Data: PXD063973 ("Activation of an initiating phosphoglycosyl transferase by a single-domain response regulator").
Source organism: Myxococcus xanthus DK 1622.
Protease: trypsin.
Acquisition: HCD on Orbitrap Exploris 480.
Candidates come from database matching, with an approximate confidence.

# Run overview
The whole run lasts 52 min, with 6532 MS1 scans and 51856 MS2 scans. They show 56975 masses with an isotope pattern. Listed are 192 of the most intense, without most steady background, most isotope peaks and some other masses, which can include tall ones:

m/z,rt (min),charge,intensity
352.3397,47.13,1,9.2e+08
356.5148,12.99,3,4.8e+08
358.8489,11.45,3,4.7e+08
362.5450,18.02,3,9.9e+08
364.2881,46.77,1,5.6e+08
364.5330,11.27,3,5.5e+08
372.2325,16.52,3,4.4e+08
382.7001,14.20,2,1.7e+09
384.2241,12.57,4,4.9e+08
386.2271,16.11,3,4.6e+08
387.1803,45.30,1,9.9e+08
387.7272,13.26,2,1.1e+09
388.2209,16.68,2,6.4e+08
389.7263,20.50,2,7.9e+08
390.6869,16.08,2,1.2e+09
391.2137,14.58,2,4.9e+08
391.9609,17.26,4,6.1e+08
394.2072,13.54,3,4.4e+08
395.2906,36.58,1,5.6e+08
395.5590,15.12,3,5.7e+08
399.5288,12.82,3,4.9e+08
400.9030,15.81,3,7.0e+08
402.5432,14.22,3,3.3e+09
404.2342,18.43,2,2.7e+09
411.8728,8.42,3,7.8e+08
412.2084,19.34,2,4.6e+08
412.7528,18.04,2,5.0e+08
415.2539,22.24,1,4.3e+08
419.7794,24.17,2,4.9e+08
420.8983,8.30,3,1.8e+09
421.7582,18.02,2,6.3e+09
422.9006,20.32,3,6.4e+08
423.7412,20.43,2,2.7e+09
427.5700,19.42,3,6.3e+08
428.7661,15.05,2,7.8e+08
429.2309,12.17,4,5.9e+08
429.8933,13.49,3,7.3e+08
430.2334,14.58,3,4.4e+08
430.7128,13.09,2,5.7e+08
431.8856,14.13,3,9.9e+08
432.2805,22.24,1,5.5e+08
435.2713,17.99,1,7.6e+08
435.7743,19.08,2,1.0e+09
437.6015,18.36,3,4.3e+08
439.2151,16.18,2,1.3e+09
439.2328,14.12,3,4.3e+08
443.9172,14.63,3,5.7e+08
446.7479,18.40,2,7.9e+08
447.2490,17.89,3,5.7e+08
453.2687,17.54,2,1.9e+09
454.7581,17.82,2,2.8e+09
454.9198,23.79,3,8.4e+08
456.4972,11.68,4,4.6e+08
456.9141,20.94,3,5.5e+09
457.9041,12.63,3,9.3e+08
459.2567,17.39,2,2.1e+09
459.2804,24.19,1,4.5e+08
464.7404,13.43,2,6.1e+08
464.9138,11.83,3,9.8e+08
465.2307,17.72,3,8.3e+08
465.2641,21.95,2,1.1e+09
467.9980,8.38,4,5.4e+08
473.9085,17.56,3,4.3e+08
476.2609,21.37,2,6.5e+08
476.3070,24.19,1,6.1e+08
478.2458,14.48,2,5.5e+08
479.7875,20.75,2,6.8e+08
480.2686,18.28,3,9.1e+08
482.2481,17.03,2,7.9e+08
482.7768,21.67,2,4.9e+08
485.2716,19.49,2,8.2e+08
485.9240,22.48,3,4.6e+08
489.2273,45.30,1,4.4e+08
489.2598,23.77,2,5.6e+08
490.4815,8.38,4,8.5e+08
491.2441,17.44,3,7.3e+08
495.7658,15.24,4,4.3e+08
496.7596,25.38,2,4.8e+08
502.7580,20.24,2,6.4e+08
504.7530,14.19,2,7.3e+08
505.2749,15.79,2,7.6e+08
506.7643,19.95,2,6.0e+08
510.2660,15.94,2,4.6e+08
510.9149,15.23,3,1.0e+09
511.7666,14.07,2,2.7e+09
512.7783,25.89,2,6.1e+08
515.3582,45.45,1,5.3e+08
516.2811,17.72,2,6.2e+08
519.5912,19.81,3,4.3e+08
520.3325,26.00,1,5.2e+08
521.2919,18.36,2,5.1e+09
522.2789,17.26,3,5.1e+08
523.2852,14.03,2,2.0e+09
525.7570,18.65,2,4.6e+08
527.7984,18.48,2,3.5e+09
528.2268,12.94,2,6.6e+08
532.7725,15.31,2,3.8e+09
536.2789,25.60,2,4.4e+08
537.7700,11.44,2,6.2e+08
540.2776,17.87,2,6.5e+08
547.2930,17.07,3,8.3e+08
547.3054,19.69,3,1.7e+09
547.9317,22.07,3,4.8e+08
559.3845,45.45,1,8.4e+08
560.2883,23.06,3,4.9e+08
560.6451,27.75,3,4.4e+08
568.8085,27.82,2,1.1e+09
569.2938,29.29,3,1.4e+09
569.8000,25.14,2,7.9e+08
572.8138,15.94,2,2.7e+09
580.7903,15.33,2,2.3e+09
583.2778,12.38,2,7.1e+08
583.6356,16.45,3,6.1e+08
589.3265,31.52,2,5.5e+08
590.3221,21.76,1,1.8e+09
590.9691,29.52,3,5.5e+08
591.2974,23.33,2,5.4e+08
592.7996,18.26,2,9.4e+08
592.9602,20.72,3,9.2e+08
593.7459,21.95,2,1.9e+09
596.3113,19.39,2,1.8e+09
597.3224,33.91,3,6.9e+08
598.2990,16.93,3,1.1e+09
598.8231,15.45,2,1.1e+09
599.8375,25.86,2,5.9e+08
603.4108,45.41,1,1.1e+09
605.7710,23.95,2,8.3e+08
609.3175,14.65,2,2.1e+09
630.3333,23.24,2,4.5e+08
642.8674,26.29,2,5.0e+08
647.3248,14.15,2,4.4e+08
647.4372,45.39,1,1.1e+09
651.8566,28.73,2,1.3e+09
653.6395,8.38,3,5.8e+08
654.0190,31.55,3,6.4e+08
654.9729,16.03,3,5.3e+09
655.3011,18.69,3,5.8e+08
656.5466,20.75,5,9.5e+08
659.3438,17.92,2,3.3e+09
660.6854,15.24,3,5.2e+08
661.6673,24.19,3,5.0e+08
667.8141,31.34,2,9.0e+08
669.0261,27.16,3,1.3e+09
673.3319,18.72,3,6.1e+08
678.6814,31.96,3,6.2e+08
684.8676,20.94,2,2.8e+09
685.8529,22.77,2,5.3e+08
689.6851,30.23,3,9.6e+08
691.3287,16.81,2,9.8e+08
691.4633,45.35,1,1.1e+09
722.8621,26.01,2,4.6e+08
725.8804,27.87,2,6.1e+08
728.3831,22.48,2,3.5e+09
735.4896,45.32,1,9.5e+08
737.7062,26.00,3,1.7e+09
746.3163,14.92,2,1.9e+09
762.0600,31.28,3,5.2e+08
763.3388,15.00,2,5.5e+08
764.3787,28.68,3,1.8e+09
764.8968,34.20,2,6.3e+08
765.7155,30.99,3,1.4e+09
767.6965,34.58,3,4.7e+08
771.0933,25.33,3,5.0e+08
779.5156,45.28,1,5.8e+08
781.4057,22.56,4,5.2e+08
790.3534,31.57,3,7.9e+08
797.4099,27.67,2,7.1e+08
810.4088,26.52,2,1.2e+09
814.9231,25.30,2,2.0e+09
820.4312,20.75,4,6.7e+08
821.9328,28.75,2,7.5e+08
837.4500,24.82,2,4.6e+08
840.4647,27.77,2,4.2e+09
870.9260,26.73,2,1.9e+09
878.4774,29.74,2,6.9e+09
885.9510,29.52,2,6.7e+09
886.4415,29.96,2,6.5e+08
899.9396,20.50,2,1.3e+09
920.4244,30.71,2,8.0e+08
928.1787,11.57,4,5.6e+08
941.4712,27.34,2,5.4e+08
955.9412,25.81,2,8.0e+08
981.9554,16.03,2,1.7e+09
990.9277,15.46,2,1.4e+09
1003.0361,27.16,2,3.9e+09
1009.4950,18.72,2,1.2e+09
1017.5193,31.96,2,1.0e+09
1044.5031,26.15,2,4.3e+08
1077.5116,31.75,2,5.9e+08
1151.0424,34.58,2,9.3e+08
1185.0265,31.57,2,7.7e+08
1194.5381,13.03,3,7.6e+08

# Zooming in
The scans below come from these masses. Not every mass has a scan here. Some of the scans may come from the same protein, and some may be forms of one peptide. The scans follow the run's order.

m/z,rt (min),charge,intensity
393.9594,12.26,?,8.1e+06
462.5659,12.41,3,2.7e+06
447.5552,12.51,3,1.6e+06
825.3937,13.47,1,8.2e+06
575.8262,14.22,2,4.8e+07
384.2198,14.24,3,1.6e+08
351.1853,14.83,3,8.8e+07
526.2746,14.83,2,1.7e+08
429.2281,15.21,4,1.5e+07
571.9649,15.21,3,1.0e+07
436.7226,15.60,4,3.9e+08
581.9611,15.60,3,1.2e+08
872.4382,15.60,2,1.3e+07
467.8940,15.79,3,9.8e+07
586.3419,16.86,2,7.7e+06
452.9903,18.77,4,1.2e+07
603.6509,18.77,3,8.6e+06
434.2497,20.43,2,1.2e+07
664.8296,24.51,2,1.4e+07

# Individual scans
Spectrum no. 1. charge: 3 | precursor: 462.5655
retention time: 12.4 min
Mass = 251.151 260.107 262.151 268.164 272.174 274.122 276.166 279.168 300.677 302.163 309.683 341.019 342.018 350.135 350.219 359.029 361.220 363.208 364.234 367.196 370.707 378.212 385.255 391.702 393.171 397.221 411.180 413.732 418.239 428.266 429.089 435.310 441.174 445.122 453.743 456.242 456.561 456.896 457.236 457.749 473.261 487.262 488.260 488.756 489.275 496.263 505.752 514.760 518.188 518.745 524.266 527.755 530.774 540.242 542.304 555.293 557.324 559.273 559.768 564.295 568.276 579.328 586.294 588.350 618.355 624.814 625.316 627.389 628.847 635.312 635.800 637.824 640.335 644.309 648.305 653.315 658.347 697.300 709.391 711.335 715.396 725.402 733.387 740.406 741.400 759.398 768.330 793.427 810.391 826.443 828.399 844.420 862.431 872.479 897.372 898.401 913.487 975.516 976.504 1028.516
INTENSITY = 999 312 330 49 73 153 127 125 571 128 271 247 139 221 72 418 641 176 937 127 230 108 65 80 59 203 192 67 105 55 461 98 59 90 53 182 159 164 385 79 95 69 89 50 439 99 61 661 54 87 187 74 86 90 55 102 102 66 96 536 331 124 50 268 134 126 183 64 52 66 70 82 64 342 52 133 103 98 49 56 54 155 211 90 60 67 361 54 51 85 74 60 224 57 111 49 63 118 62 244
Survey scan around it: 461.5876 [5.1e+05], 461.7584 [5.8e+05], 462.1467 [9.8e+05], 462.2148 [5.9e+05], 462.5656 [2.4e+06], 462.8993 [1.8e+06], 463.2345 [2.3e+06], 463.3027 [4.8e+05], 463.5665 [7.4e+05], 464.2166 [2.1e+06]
Peak annotations:
262.151	y2 +SR
361.220	y3 +V
618.355	y5 +EK
309.683	y5²⁺
733.387	y6 +D
367.196	y6²⁺
862.431	y7 +E
975.516	y8 +L
488.260	y8²⁺
568.276	y9²⁺ +C(+57.02)
624.814	y10²⁺ +L
251.151	b2 +HL
411.180	b3 +C(+57.02)
524.266	b4 +L
653.315	b5 +E
768.330	b6 +D
897.372	b7 +E
300.677	y5-H2O²⁺
844.420	y7-H2O
559.273	y9-H2O²⁺
559.768	y9-NH3²⁺
393.171	b3-H2O
625.316	a5
456.561	parent-H2O³⁺
456.896	parent-NH3³⁺
Candidate sequences:
1) HLC(+57.02)LEDEKVSR | 99%

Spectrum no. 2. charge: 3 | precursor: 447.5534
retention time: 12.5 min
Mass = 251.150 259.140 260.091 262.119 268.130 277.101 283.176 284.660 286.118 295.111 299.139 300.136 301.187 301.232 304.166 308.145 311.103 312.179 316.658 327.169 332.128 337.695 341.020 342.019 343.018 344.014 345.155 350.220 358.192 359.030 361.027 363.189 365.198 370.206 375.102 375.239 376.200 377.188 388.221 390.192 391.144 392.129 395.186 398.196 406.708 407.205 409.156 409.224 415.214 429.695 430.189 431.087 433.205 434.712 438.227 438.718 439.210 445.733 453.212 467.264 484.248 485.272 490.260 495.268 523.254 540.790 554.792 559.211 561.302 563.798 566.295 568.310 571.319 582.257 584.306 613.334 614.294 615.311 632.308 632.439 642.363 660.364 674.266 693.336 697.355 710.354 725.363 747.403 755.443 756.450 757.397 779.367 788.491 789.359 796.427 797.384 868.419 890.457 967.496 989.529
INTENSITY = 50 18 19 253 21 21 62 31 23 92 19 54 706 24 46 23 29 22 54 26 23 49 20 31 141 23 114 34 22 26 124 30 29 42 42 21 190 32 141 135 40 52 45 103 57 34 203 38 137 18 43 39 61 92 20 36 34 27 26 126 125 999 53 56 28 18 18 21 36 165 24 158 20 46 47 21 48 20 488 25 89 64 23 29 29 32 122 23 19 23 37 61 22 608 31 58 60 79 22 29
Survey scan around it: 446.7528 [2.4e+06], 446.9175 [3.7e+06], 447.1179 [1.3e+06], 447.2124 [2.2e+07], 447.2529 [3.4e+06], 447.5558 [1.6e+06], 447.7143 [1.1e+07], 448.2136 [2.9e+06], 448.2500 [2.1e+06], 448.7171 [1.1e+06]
Peak annotations:
304.166	y2 +ER
582.257	y4 +DY
710.354	y5 +K
797.384	y6 +S
868.419	y7 +A
434.712	y7²⁺
967.496	y8 +V
484.248	y8²⁺
540.790	y9²⁺ +L
584.306	y10²⁺ +S
260.091	b3 +GDS
693.336	y5-NH3
779.367	y6-H2O
390.192	y6-H2O²⁺
Candidate sequences:
1) GDSLVASKDYER as its M+1 isotope | 90%

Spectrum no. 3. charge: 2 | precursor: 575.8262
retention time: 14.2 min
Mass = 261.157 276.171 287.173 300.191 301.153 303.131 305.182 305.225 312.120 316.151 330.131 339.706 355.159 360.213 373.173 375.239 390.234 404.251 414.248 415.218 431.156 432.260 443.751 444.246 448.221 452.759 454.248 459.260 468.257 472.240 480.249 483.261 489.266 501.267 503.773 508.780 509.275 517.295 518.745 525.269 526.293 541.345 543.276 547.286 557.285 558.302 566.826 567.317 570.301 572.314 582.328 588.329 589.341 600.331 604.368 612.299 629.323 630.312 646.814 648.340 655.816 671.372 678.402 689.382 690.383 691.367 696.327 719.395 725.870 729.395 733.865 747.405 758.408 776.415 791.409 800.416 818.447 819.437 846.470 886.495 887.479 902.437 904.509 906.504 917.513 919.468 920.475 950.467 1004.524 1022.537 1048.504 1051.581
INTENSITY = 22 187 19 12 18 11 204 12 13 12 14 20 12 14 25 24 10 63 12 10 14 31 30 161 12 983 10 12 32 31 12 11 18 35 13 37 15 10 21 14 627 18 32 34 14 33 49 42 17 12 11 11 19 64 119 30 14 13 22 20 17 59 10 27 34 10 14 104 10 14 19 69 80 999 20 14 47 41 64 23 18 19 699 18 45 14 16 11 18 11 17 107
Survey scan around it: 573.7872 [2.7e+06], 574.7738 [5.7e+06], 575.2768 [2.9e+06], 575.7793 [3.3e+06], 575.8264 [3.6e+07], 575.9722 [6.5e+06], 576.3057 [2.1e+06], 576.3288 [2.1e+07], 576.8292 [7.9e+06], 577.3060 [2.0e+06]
Peak annotations:
305.182	y3 +ASK
404.251	y4 +V
604.368	y6 +SL
719.395	y7 +D
776.415	y8 +G
904.509	y9 +K
452.759	y9²⁺
1051.581	y10 +F
526.293	y10²⁺
375.239	b3 +VFK
432.260	b4 +G
547.286	b5 +D
747.405	b7 +SL
846.470	b8 +V
917.513	b9 +A
459.260	b9²⁺
287.173	y3-H2O
758.408	y8-H2O
886.495	y9-H2O
887.479	y9-NH3
443.751	y9-H2O²⁺
444.246	y9-NH3²⁺
517.295	y10-H2O²⁺
414.248	b4-H2O
729.395	b7-H2O
566.826	parent-H2O²⁺
567.317	parent-NH3²⁺
276.171	int. FK
300.191	int. SLV
301.153	int. KGD
316.151	int. DSL
373.173	int. GDSL
415.218	int. DSLV
448.221	int. FKGD
Candidate sequences:
1) VFKGDSLVASK | 99%

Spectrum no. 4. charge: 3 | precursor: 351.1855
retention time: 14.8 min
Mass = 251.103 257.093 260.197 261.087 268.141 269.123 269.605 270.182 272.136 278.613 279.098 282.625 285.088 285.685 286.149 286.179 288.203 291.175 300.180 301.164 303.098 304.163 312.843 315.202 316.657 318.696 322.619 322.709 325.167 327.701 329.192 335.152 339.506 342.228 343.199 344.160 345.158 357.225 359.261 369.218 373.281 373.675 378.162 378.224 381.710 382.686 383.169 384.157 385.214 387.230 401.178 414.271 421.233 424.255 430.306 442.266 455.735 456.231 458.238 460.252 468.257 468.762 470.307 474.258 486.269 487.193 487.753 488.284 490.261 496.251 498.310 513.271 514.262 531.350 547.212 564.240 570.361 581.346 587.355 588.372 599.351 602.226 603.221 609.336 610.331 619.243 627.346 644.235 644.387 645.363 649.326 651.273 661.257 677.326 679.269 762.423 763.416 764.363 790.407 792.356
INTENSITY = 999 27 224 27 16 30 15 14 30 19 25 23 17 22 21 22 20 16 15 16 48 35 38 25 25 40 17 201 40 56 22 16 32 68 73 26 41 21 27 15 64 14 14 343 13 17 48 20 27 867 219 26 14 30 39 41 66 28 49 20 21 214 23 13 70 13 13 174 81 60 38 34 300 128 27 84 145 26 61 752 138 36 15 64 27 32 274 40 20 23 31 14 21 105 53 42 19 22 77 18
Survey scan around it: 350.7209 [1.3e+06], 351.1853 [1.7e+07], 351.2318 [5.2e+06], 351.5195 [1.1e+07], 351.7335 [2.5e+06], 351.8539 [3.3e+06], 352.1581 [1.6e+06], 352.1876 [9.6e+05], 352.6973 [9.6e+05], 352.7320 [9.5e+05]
Peak annotations:
260.197	y2 +IK
373.281	y3 +I
322.709	y5²⁺ +RD
387.230	y6²⁺ +E
468.762	y7²⁺ +Y
312.843	y7³⁺
279.098	b2 +DY
564.240	b4 +ER
282.625	b4²⁺
679.269	b5 +D
792.356	b6 +I
378.224	y6-H2O²⁺
460.252	y7-NH3²⁺
261.087	b2-H2O
547.212	b4-NH3
661.257	b5-H2O
251.103	a2
651.273	a5
764.363	a6
268.141	int. ER-H2O
272.136	int. RD
286.149	int. ER
383.169	int. ERD-H2O
401.178	int. ERD
514.262	int. ERDI
Candidate sequences:
1) DYERDIIK | 99%

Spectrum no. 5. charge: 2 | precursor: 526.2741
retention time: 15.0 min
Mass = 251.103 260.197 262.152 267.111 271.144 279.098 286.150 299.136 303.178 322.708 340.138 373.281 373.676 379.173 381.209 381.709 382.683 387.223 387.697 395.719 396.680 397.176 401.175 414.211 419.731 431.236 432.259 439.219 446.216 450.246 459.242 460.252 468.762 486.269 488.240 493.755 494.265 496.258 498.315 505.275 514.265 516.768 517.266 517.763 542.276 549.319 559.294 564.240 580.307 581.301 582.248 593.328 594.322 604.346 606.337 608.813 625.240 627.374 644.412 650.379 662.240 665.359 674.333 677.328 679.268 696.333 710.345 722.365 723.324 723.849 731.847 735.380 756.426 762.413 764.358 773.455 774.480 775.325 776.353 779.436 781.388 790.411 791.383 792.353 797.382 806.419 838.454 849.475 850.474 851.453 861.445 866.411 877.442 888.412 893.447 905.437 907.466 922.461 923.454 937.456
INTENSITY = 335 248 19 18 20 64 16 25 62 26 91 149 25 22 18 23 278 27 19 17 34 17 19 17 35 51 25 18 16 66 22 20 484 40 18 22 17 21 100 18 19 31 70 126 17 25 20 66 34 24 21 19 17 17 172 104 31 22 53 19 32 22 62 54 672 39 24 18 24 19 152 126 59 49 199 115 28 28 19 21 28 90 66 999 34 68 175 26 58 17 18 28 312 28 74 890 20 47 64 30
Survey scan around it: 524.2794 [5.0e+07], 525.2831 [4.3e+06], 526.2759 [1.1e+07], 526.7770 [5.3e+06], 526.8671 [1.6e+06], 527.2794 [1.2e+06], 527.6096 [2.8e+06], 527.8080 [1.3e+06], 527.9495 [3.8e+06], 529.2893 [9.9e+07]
The same neutral mass as scan 4, in a different charge state and at about the same time. Shared peaks include that scan's b2, b4, b5, b6, y2, y3, y5²⁺ and y7²⁺.
Peak annotations:
260.197	y2 +IK
373.281	y3 +I
644.412	y5 +RD
322.708	y5²⁺
773.455	y6 +E
468.762	y7²⁺ +Y
279.098	b2 +DY
564.240	b4 +ER
679.268	b5 +D
340.138	b5²⁺
792.353	b6 +I
396.680	b6²⁺
905.437	b7 +I
756.426	y6-NH3
460.252	y7-NH3²⁺
662.240	b5-NH3
775.325	b6-NH3
888.412	b7-NH3
251.103	a2
764.358	a6
877.442	a7
517.266	parent-H2O²⁺
517.763	parent-NH3²⁺
286.150	int. ER
401.175	int. ERD
514.265	int. ERDI
Candidate sequences:
1) DYERDIIK | 98%

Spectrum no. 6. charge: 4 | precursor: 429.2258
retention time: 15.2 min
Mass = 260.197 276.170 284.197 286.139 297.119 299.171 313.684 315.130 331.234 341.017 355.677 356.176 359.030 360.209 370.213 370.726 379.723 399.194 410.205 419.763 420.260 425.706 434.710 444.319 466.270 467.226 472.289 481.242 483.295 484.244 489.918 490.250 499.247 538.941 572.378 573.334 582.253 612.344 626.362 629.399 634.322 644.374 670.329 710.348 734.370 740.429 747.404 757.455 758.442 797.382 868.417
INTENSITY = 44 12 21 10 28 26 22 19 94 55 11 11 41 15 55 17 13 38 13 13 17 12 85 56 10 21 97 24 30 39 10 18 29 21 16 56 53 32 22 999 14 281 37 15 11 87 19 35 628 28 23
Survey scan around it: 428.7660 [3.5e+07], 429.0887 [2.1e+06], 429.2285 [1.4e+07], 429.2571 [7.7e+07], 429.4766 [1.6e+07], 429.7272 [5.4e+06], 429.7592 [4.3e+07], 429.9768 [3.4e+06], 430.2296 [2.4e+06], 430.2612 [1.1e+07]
Relative to scan 3, this peptide measures about 563.24 Da heavier. Shared peaks include that scan's b7. Moved by the same mass, divided by the ion's charge: scan 3's y3 to 868.417 (y7 here), y9²⁺ to 734.370 (y13²⁺ here).
Peak annotations:
467.226	y3 +YER
582.253	y4 +D
710.348	y5 +K
355.677	y5²⁺
797.382	y6 +S
399.194	y6²⁺
868.417	y7 +A
434.710	y7²⁺
484.244	y8²⁺ +V
670.329	y12²⁺
734.370	y13²⁺ +K
489.918	y13³⁺
538.941	y14³⁺ +F
634.322	b6
747.404	b7 +L
425.706	y7-H2O²⁺
490.250	y13³⁺ isotope
Candidate sequences:
1) VFKGDSLVASKDYER | 90%
Likely also present: VEGQIALK [z=2] - y2 260.197, b3 286.139, y3 331.234, y4 444.319, y5 572.378, y6 629.399, y7 758.442

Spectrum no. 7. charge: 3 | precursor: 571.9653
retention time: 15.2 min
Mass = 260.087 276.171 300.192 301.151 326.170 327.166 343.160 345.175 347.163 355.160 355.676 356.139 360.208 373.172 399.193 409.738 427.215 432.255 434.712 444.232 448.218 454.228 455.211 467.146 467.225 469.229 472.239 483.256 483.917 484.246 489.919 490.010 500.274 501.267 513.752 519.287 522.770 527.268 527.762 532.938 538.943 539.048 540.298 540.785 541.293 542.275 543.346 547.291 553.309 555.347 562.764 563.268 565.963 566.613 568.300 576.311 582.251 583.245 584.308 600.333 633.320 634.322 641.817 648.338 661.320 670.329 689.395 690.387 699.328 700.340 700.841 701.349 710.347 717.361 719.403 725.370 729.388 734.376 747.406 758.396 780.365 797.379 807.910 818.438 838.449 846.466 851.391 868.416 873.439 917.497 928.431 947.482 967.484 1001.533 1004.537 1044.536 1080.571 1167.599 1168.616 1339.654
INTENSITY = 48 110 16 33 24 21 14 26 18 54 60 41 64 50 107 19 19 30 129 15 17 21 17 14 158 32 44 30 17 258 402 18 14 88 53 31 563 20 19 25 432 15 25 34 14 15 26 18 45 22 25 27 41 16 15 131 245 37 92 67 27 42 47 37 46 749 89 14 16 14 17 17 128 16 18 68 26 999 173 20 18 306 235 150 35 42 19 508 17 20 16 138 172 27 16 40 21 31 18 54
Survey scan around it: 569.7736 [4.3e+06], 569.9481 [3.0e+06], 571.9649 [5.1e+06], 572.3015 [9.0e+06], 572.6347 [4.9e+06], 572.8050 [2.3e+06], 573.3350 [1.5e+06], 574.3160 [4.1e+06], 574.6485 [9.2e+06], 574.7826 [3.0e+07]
The same neutral mass as scan 6, in a different charge state and at about the same time. The peaks in common include that scan's y6²⁺, y7, y7²⁺, y8²⁺, y12²⁺, y13²⁺, y13³⁺ and y14³⁺.
Peak annotations:
467.225	y3 +YER
582.251	y4 +D
710.347	y5 +K
355.676	y5²⁺
797.379	y6 +S
399.193	y6²⁺
868.416	y7 +A
434.712	y7²⁺
967.484	y8 +V
484.246	y8²⁺
1080.571	y9 +L
540.785	y9²⁺
1167.599	y10 +S
584.308	y10²⁺
641.817	y11²⁺ +D
1339.654	y12 +G
670.329	y12²⁺
734.376	y13²⁺ +K
489.919	y13³⁺
807.910	y14²⁺ +F
538.943	y14³⁺
432.255	b4
547.291	b5 +D
634.322	b6 +S
747.406	b7 +L
846.466	b8 +V
1004.537	b10 +AS
347.163	y5-NH3²⁺
851.391	y7-NH3
661.320	y12-H2O²⁺
725.370	y13-H2O²⁺
729.388	b7-H2O
565.963	parent-H2O³⁺
260.087	int. GDS
276.171	int. FK
300.192	int. SLV
301.151	int. KGD
373.172	int. GDSL
448.218	int. FKGD
Candidate sequences:
1) VFKGDSLVASKDYER | 99%

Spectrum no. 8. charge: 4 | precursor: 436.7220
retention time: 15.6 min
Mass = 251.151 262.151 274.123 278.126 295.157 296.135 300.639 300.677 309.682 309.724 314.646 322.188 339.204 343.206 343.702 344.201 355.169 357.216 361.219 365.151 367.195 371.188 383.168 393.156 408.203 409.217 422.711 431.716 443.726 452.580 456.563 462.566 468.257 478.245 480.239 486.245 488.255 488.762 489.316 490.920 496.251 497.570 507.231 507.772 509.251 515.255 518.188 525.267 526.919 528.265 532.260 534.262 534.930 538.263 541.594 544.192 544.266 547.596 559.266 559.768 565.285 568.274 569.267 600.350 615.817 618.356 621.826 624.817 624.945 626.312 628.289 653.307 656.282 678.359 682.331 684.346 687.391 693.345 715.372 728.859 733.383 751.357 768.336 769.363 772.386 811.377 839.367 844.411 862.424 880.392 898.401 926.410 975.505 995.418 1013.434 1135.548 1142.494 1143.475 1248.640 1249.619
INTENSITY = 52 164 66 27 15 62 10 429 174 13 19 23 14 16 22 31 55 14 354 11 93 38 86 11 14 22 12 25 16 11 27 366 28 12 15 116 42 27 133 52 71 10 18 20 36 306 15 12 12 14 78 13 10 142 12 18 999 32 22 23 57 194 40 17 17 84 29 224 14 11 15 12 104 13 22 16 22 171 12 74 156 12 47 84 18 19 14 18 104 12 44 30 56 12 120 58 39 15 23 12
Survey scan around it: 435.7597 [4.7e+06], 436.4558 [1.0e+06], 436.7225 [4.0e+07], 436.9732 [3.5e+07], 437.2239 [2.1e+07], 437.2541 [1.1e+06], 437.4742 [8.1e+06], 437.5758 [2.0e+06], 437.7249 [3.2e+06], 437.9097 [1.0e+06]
Against scan 1, this peptide measures about 358.18 Da heavier. Recurring here: scan 1's y5²⁺, y6, y6²⁺, y7, y8, y8²⁺, y9²⁺ and y10²⁺. Moved by the same mass: that scan's b3 to 769.363 (b7 here).
Peak annotations:
262.151	y2 +SR
361.219	y3 +V
489.316	y4 +K
618.356	y5 +E
309.682	y5²⁺
733.383	y6 +D
367.195	y6²⁺
862.424	y7 +E
431.716	y7²⁺
975.505	y8 +L
488.255	y8²⁺
1135.548	y9 +C(+57.02)
568.274	y9²⁺
624.817	y10²⁺ +L
693.345	y11²⁺ +H
462.566	y11³⁺
728.859	y12²⁺ +A
486.245	y12³⁺
772.386	y13²⁺ +S
515.255	y13³⁺
544.266	y14³⁺ +S
496.251	b5
769.363	b7 +LC(+57.02)
628.289	b11²⁺
343.206	y3-H2O
600.350	y5-H2O
300.677	y5-H2O²⁺
715.372	y6-H2O
844.411	y7-H2O
422.711	y7-H2O²⁺
559.266	y9-H2O²⁺
615.817	y10-H2O²⁺
684.346	y11-H2O²⁺
478.245	b5-H2O
751.357	b7-H2O
468.257	a5
251.151	int. HL
274.123	int. LC(+57.02)
278.126	int. SAH-H2O
296.135	int. SAH
322.188	int. AHL
339.204	int. EKV-H2O
357.216	int. EKV
383.168	int. SSAH
409.217	int. SAHL
518.188	int. C(+57.02)LED
559.768	y9-H2O²⁺ isotope
Candidate sequences:
1) LSSAHLC(+57.02)LEDEKVSR | 99%

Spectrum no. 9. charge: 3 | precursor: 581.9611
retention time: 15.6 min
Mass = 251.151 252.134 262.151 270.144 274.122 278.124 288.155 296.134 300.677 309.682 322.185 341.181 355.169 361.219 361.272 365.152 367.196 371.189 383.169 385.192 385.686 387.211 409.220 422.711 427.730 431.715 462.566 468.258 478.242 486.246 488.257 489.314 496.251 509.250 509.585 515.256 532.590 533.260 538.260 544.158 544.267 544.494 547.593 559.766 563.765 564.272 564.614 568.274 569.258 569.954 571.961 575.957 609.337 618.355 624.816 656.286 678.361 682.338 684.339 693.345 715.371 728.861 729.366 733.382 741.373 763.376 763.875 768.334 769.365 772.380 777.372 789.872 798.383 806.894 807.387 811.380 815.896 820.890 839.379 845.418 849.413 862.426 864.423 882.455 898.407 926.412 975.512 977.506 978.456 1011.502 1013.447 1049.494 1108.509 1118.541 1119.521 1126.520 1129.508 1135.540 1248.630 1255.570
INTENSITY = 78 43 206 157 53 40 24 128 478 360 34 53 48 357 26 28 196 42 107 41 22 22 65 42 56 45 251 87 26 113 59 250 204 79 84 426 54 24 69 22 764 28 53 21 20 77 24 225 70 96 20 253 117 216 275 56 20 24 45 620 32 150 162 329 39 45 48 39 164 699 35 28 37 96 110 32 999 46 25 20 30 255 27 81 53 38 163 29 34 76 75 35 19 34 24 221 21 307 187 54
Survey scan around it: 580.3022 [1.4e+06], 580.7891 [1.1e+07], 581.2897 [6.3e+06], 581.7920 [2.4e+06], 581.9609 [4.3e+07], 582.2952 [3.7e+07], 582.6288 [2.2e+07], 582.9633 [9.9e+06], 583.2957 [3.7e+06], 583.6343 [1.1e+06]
The same neutral mass as scan 8, at another charge and at about the same time. Shared peaks include that scan's y9²⁺, y10²⁺, y11²⁺, y12²⁺, y12³⁺, y13²⁺, y13³⁺ and y14³⁺.
Peak annotations:
262.151	y2 +SR
361.219	y3 +V
489.314	y4 +K
618.355	y5 +E
309.682	y5²⁺
733.382	y6 +D
367.196	y6²⁺
862.426	y7 +E
431.715	y7²⁺
975.512	y8 +L
488.257	y8²⁺
1135.540	y9 +C(+57.02)
568.274	y9²⁺
1248.630	y10 +L
624.816	y10²⁺
693.345	y11²⁺ +H
728.861	y12²⁺ +A
486.246	y12³⁺
772.380	y13²⁺ +S
515.256	y13³⁺
815.896	y14²⁺ +S
544.267	y14³⁺
288.155	b3 +LSS
496.251	b5 +AH
609.337	b6 +L
769.365	b7 +C(+57.02)
882.455	b8 +L
1011.502	b9 +E
1126.520	b10 +D
563.765	b10²⁺
1255.570	b11 +E
300.677	y5-H2O²⁺
715.371	y6-H2O
422.711	y7-H2O²⁺
559.766	y9-NH3²⁺
684.339	y11-H2O²⁺
763.376	y13-H2O²⁺
763.875	y13-NH3²⁺
806.894	y14-H2O²⁺
807.387	y14-NH3²⁺
270.144	b3-H2O
341.181	b4-H2O
478.242	b5-H2O
1108.509	b10-H2O
468.258	a5
741.373	a7
575.957	parent-H2O³⁺
251.151	int. HL
274.122	int. LC(+57.02)
278.124	int. SAH-H2O
296.134	int. SAH
322.185	int. AHL
383.169	int. SSAH
409.220	int. SAHL
729.366	y12²⁺ isotope
Candidate sequences:
1) LSSAHLC(+57.02)LEDEKVSR | 99%

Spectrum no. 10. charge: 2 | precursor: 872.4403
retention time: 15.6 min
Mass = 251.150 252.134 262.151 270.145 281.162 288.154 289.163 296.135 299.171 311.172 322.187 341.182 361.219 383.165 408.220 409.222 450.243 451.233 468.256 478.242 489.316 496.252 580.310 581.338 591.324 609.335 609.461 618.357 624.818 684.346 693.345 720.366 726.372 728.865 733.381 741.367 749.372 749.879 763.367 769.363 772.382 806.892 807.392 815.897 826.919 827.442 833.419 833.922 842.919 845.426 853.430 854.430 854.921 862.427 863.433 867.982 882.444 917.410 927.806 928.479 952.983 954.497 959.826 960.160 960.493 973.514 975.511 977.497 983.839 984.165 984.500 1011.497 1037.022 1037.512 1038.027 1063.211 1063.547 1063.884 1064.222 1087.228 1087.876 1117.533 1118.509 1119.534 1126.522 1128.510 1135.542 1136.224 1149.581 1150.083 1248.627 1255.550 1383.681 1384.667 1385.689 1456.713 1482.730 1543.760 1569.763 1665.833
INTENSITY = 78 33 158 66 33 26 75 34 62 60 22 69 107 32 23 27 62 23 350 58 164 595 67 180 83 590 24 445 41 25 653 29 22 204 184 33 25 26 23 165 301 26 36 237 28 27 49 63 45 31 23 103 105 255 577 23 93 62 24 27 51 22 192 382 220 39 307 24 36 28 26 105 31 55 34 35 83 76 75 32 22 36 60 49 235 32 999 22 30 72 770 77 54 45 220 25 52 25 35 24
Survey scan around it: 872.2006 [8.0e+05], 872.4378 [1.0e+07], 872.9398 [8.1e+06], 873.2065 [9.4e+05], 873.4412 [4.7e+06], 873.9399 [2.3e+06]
The same neutral mass as scan 9, at another charge and at about the same time. Shared peaks include that scan's y8, y9, y10, y10²⁺, y11²⁺, y12²⁺, y13²⁺ and y14²⁺.
Peak annotations:
262.151	y2 +SR
361.219	y3 +V
489.316	y4 +K
618.357	y5 +E
733.381	y6 +D
862.427	y7 +E
975.511	y8 +L
1135.542	y9 +C(+57.02)
1248.627	y10 +L
624.818	y10²⁺
1385.689	y11 +H
693.345	y11²⁺
1456.713	y12 +A
728.865	y12²⁺
1543.760	y13 +S
772.382	y13²⁺
815.897	y14²⁺ +S
288.154	b3 +LSS
496.252	b5 +AH
609.335	b6 +L
769.363	b7 +C(+57.02)
882.444	b8 +L
1011.497	b9 +E
1126.522	b10 +D
1255.550	b11 +E
1482.730	b13 +KV
1569.763	b14 +S
1117.533	y9-H2O
1118.509	y9-NH3
684.346	y11-H2O²⁺
763.367	y13-H2O²⁺
806.892	y14-H2O²⁺
807.392	y14-NH3²⁺
270.145	b3-H2O
341.182	b4-H2O
478.242	b5-H2O
591.324	b6-H2O
468.256	a5
581.338	a6
741.367	a7
863.433	parent-H2O²⁺
251.150	int. HL
296.135	int. SAH
322.187	int. AHL
383.165	int. SSAH
409.222	int. SAHL
Candidate sequences:
1) LSSAHLC(+57.02)LEDEKVSR | 99%

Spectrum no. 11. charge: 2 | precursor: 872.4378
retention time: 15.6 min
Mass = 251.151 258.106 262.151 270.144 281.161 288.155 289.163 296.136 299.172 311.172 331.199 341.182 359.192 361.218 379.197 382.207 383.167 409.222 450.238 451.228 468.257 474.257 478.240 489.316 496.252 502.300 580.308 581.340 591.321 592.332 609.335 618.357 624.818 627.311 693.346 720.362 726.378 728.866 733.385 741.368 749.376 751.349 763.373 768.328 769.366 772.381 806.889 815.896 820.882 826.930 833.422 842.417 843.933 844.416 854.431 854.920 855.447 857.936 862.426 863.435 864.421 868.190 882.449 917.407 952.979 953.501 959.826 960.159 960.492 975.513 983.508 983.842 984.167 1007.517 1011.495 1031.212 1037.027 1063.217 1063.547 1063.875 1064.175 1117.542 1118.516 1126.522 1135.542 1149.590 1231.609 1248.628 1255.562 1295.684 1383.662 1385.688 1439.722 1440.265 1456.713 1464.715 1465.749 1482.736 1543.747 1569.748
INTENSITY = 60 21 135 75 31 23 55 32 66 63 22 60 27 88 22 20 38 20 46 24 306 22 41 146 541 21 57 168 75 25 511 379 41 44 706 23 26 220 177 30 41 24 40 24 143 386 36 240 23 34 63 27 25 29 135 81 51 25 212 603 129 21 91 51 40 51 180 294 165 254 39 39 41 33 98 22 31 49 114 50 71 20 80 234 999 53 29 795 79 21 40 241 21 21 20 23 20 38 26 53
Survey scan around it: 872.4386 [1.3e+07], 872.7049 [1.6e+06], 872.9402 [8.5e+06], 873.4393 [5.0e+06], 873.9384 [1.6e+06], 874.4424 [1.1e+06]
Same neutral mass as scan 9, in a different charge state and at about the same time. Recurring here: that scan's y8, y9, y10, y10²⁺, y11²⁺, y12²⁺, y13²⁺ and y14²⁺.
Peak annotations:
262.151	y2 +SR
361.218	y3 +V
489.316	y4 +K
618.357	y5 +E
733.385	y6 +D
862.426	y7 +E
975.513	y8 +L
1135.542	y9 +C(+57.02)
1248.628	y10 +L
624.818	y10²⁺
1385.688	y11 +H
693.346	y11²⁺
1456.713	y12 +A
728.866	y12²⁺
1543.747	y13 +S
772.381	y13²⁺
815.896	y14²⁺ +S
288.155	b3 +LSS
359.192	b4 +A
496.252	b5 +H
609.335	b6 +L
769.366	b7 +C(+57.02)
882.449	b8 +L
1011.495	b9 +E
1126.522	b10 +D
1255.562	b11 +E
1383.662	b12 +K
1482.736	b13 +V
1569.748	b14 +S
844.416	y7-H2O
1117.542	y9-H2O
1118.516	y9-NH3
1231.609	y10-NH3
763.373	y13-H2O²⁺
806.889	y14-H2O²⁺
270.144	b3-H2O
341.182	b4-H2O
478.240	b5-H2O
591.321	b6-H2O
751.349	b7-H2O
1464.715	b13-H2O
331.199	a4
468.257	a5
581.340	a6
741.368	a7
863.435	parent-H2O²⁺
251.151	int. HL
296.136	int. SAH
383.167	int. SSAH
409.222	int. SAHL
Candidate sequences:
1) LSSAHLC(+57.02)LEDEKVSR | 99%

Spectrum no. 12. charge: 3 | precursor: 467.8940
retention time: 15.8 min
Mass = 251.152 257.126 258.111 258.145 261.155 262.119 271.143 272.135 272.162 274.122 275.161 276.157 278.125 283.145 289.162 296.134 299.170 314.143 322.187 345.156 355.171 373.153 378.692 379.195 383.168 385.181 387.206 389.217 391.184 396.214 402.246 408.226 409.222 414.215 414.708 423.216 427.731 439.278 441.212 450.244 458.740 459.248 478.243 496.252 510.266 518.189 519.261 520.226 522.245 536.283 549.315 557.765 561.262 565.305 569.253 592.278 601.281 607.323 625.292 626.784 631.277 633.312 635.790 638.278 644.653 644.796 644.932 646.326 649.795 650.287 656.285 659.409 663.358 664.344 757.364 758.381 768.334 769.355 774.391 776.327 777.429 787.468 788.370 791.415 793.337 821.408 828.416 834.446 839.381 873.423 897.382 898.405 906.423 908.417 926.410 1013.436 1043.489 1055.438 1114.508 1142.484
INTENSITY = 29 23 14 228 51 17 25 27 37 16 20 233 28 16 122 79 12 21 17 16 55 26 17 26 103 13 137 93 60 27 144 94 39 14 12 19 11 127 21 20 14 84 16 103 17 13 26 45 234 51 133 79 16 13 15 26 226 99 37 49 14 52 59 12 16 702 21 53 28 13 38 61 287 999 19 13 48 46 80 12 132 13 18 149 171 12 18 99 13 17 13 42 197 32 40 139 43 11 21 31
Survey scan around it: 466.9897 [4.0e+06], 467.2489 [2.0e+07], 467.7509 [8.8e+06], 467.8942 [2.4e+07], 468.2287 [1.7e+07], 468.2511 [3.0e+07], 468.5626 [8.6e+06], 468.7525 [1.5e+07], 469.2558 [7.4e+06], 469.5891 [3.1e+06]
Relative to scan 8, this peptide measures about 342.20 Da lighter. Recurring here: that scan's b5. Shifted by that mass: that scan's y5 to 276.157 (y2 here), y6 to 391.184 (y3 here), y7 to 520.226 (y4 here), y8 to 633.312 (y5 here), y9 to 793.337 (y6 here).
Peak annotations:
276.157	y2 +EK
391.184	y3 +D
520.226	y4 +E
633.312	y5 +L
793.337	y6 +C(+57.02)
906.423	y7 +L
1043.489	y8 +H
522.245	y8²⁺
1114.508	y9 +A
557.765	y9²⁺
601.281	y10²⁺ +S
644.796	y11²⁺ +S
496.252	b5
385.181	b7²⁺ +LC(+57.02)
258.145	y2-H2O
592.278	y10-H2O²⁺
635.790	y11-H2O²⁺
478.243	b5-H2O
278.125	int. SAH-H2O
296.134	int. SAH
322.187	int. AHL
383.168	int. SSAH
387.206	int. LC(+57.02)L
409.222	int. SAHL
518.189	int. C(+57.02)LED
Candidate sequences:
1) LSSAHLC(+57.02)LEDEK | 99%
Likely also present: TGIGAQFGGK [z=2] - y3 261.155, b3 272.162, y4 408.226, y5 536.283, y6 607.323, y7 664.344, y8 777.429, y9 834.446

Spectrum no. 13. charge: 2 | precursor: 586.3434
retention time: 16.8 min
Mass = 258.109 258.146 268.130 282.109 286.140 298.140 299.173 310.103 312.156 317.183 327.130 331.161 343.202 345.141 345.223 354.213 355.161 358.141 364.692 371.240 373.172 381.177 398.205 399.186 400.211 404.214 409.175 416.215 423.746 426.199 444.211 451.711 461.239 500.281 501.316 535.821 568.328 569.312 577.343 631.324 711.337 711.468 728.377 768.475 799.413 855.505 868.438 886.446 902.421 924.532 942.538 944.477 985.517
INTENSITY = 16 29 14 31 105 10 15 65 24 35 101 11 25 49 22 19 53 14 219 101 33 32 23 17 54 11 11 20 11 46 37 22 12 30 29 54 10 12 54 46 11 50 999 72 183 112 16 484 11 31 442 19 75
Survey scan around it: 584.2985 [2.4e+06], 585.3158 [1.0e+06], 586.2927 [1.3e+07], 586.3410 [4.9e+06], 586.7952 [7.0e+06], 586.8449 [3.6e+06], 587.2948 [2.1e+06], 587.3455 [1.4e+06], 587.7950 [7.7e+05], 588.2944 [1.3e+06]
Peak annotations:
345.223	y3 +GLR
501.316	y5 +GV
768.475	y8 +GPL
855.505	y9 +S
942.538	y10 +S
535.821	y11²⁺ +K
317.183	b3 +TKS
404.214	b4 +S
461.239	b5 +G
924.532	y10-H2O
299.173	b3-H2O
444.211	b5-NH3
577.343	parent-H2O²⁺
Candidate sequences:
1) TKSSGPLGVGLR | 99%

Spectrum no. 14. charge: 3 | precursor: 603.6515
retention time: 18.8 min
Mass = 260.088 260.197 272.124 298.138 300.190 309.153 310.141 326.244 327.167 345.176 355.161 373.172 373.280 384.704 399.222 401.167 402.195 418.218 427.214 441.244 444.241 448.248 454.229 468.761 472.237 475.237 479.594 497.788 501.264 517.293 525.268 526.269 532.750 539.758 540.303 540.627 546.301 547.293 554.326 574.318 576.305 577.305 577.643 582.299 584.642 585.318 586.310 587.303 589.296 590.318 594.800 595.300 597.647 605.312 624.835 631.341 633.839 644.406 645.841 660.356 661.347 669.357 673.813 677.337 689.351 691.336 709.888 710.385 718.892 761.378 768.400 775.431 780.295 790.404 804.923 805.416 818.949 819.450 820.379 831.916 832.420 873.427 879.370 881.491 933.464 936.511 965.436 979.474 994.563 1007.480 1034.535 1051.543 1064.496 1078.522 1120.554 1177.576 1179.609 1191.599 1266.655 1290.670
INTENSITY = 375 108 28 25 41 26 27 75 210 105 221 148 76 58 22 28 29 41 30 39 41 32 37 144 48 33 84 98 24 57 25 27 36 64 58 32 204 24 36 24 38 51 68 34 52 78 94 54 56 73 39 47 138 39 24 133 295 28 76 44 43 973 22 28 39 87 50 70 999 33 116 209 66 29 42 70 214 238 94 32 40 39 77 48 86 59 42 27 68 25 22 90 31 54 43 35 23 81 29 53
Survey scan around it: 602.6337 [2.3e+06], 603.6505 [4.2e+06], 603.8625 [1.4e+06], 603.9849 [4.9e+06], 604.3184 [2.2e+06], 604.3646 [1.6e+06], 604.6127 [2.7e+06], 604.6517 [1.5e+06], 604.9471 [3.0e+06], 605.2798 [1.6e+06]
Relative to scan 4, the neutral mass is about 757.40 Da heavier. Shared peaks include scan 4's y2, y3 and y7²⁺.
Peak annotations:
260.197	y2 +IK
373.280	y3 +I
644.406	y5 +RD
936.511	y7 +YE
468.761	y7²⁺
1051.543	y8 +D
526.269	y8²⁺
590.318	y9²⁺ +K
1266.655	y10 +S
633.839	y10²⁺
669.357	y11²⁺ +A
718.892	y12²⁺ +V
775.431	y13²⁺ +L
517.293	y13³⁺
818.949	y14²⁺ +S
546.301	y14³⁺
584.642	y15³⁺ +D
260.088	b3 +GDS
373.172	b4 +L
472.237	b5 +V
873.427	b9
831.916	b15²⁺
624.835	y10-H2O²⁺
660.356	y11-H2O²⁺
709.888	y12-H2O²⁺
710.385	y12-NH3²⁺
355.161	b4-H2O
454.229	b5-H2O
525.268	b6-H2O
345.176	a4
444.241	a5
597.647	parent-H2O³⁺
300.190	int. SLV
402.195	int. ASKD
819.450	y14²⁺ isotope
832.420	b15²⁺ isotope
Candidate sequences:
1) GDSLVASKDYERDIIK | 99%
Likely also present: NKDC(+57.02)DFVLEDQSVSR [z=3] - y4 448.248, y5 576.305, y6 691.336, b6 780.295, y7 820.379, b7 879.370, y8 933.464

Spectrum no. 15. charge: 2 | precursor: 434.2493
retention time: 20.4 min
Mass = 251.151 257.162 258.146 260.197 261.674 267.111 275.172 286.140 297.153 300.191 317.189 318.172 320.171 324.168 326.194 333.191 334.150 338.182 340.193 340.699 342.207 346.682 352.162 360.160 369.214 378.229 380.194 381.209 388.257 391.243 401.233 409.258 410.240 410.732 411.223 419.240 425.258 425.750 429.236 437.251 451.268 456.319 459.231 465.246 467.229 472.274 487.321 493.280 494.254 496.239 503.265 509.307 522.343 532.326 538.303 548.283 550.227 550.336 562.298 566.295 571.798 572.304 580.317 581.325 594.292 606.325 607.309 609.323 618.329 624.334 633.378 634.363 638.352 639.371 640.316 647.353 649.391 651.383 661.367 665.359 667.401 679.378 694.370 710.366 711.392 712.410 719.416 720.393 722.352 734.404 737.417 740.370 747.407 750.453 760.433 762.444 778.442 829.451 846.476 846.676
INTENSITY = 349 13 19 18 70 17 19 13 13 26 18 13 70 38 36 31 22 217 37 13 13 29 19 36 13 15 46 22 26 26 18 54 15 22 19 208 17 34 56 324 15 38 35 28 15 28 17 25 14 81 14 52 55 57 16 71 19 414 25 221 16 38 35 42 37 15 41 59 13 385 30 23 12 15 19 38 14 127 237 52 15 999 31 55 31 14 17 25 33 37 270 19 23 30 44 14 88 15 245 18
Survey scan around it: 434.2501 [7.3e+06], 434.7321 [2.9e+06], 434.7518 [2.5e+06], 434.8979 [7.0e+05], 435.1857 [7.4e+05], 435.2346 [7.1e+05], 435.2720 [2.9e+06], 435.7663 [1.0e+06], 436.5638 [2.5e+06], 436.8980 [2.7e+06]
Peak annotations:
251.151	b2 +IH
338.182	b3 +S
437.251	b4 +V
550.336	b5 +I
679.378	b6 +E
340.193	b6²⁺
778.442	b7 +V
320.171	b3-H2O
419.240	b4-H2O
532.326	b5-H2O
661.367	b6-H2O
760.433	b7-H2O
409.258	a4
522.343	a5
651.383	a6
750.453	a7
300.191	int. SVI
324.168	int. HSV
429.236	int. SVIE
Candidate sequences:
1) IHSVIEVA | 95%

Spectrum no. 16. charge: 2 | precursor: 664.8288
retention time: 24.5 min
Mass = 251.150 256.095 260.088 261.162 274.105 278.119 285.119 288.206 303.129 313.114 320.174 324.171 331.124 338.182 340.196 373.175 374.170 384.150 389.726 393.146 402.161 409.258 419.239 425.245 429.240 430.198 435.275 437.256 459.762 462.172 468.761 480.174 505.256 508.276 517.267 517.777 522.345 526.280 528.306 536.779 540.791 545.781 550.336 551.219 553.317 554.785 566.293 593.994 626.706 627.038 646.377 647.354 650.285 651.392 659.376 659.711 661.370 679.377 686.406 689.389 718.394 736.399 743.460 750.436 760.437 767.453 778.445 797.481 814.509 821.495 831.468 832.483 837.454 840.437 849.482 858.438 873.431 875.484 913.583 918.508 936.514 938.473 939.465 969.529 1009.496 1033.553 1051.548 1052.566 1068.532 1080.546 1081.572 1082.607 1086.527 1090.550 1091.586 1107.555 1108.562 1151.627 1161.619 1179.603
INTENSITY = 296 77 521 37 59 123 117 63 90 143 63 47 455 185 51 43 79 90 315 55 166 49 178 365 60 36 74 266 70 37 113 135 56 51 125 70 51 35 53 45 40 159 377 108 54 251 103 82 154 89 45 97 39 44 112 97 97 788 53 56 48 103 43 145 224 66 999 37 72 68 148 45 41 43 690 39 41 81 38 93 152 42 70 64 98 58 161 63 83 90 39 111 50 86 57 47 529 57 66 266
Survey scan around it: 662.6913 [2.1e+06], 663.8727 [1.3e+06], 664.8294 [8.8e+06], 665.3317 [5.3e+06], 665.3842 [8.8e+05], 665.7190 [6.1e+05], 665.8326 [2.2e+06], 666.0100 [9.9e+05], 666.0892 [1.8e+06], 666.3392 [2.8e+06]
Compared with scan 15, this peptide measures about 461.16 Da heavier. Shared peaks include scan 15's b2, b3, b4, b5, b6, b6²⁺ and b7.
Peak annotations:
278.119	y3 +GAM
393.146	y4 +D
480.174	y5 +S
551.219	y6 +A
650.285	y7 +V
251.150	b2 +IH
338.182	b3 +S
437.256	b4 +V
550.336	b5 +I
679.377	b6 +E
340.196	b6²⁺
778.445	b7 +V
389.726	b7²⁺
849.482	b8 +A
425.245	b8²⁺
936.514	b9 +S
468.761	b9²⁺
1051.548	b10 +D
526.280	b10²⁺
1108.562	b11 +G
554.785	b11²⁺
1179.603	b12 +A
320.174	b3-H2O
419.239	b4-H2O
661.370	b6-H2O
760.437	b7-H2O
831.468	b8-H2O
918.508	b9-H2O
459.762	b9-H2O²⁺
517.267	b10-H2O²⁺
1090.550	b11-H2O
545.781	b11-H2O²⁺
409.258	a4
256.095	int. ASD-H2O
260.088	int. SDG
274.105	int. ASD
331.124	int. ASDG
373.175	int. VASD
Candidate sequences:
1) IHSVIEVASDGAM | 98%

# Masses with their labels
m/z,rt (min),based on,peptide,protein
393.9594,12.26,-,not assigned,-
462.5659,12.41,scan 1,HLC(+57.02)LEDEKVSR,FHA domain/TonB domain protein (Q1D2U8)
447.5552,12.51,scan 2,GDSLVASKDYER as its M+1 isotope,FHA domain/TonB domain protein (Q1D2U8)
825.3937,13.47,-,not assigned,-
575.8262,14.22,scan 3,VFKGDSLVASK,FHA domain/TonB domain protein (Q1D2U8)
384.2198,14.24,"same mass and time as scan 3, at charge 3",VFKGDSLVASK,FHA domain/TonB domain protein (Q1D2U8)
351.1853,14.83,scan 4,DYERDIIK,FHA domain/TonB domain protein (Q1D2U8)
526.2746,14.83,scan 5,DYERDIIK,FHA domain/TonB domain protein (Q1D2U8)
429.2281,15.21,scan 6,VFKGDSLVASKDYER,FHA domain/TonB domain protein (Q1D2U8)
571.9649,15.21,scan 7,VFKGDSLVASKDYER,FHA domain/TonB domain protein (Q1D2U8)
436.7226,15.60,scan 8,LSSAHLC(+57.02)LEDEKVSR,FHA domain/TonB domain protein (Q1D2U8)
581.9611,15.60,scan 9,LSSAHLC(+57.02)LEDEKVSR,FHA domain/TonB domain protein (Q1D2U8)
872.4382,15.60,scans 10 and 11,LSSAHLC(+57.02)LEDEKVSR,FHA domain/TonB domain protein (Q1D2U8)
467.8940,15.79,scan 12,LSSAHLC(+57.02)LEDEK,FHA domain/TonB domain protein (Q1D2U8)
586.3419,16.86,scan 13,TKSSGPLGVGLR,FHA domain/TonB domain protein (Q1D2U8)
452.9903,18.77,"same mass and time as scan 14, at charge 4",GDSLVASKDYERDIIK,FHA domain/TonB domain protein (Q1D2U8)
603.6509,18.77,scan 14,GDSLVASKDYERDIIK,FHA domain/TonB domain protein (Q1D2U8)
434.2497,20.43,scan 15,IHSVIEVA,FHA domain/TonB domain protein (Q1D2U8)
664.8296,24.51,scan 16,IHSVIEVASDGAM,FHA domain/TonB domain protein (Q1D2U8)

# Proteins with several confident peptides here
- Scans 1, 2, 3, 4, 5, 6, 7, 8, 9, 10, 11, 12, 13, 14, 15 and 16: 11 peptides of FHA domain/TonB domain protein (MXAN_4867, Q1D2U8). These scans cover residues 9-27, 31-58 and 186-197 of its 640 residues.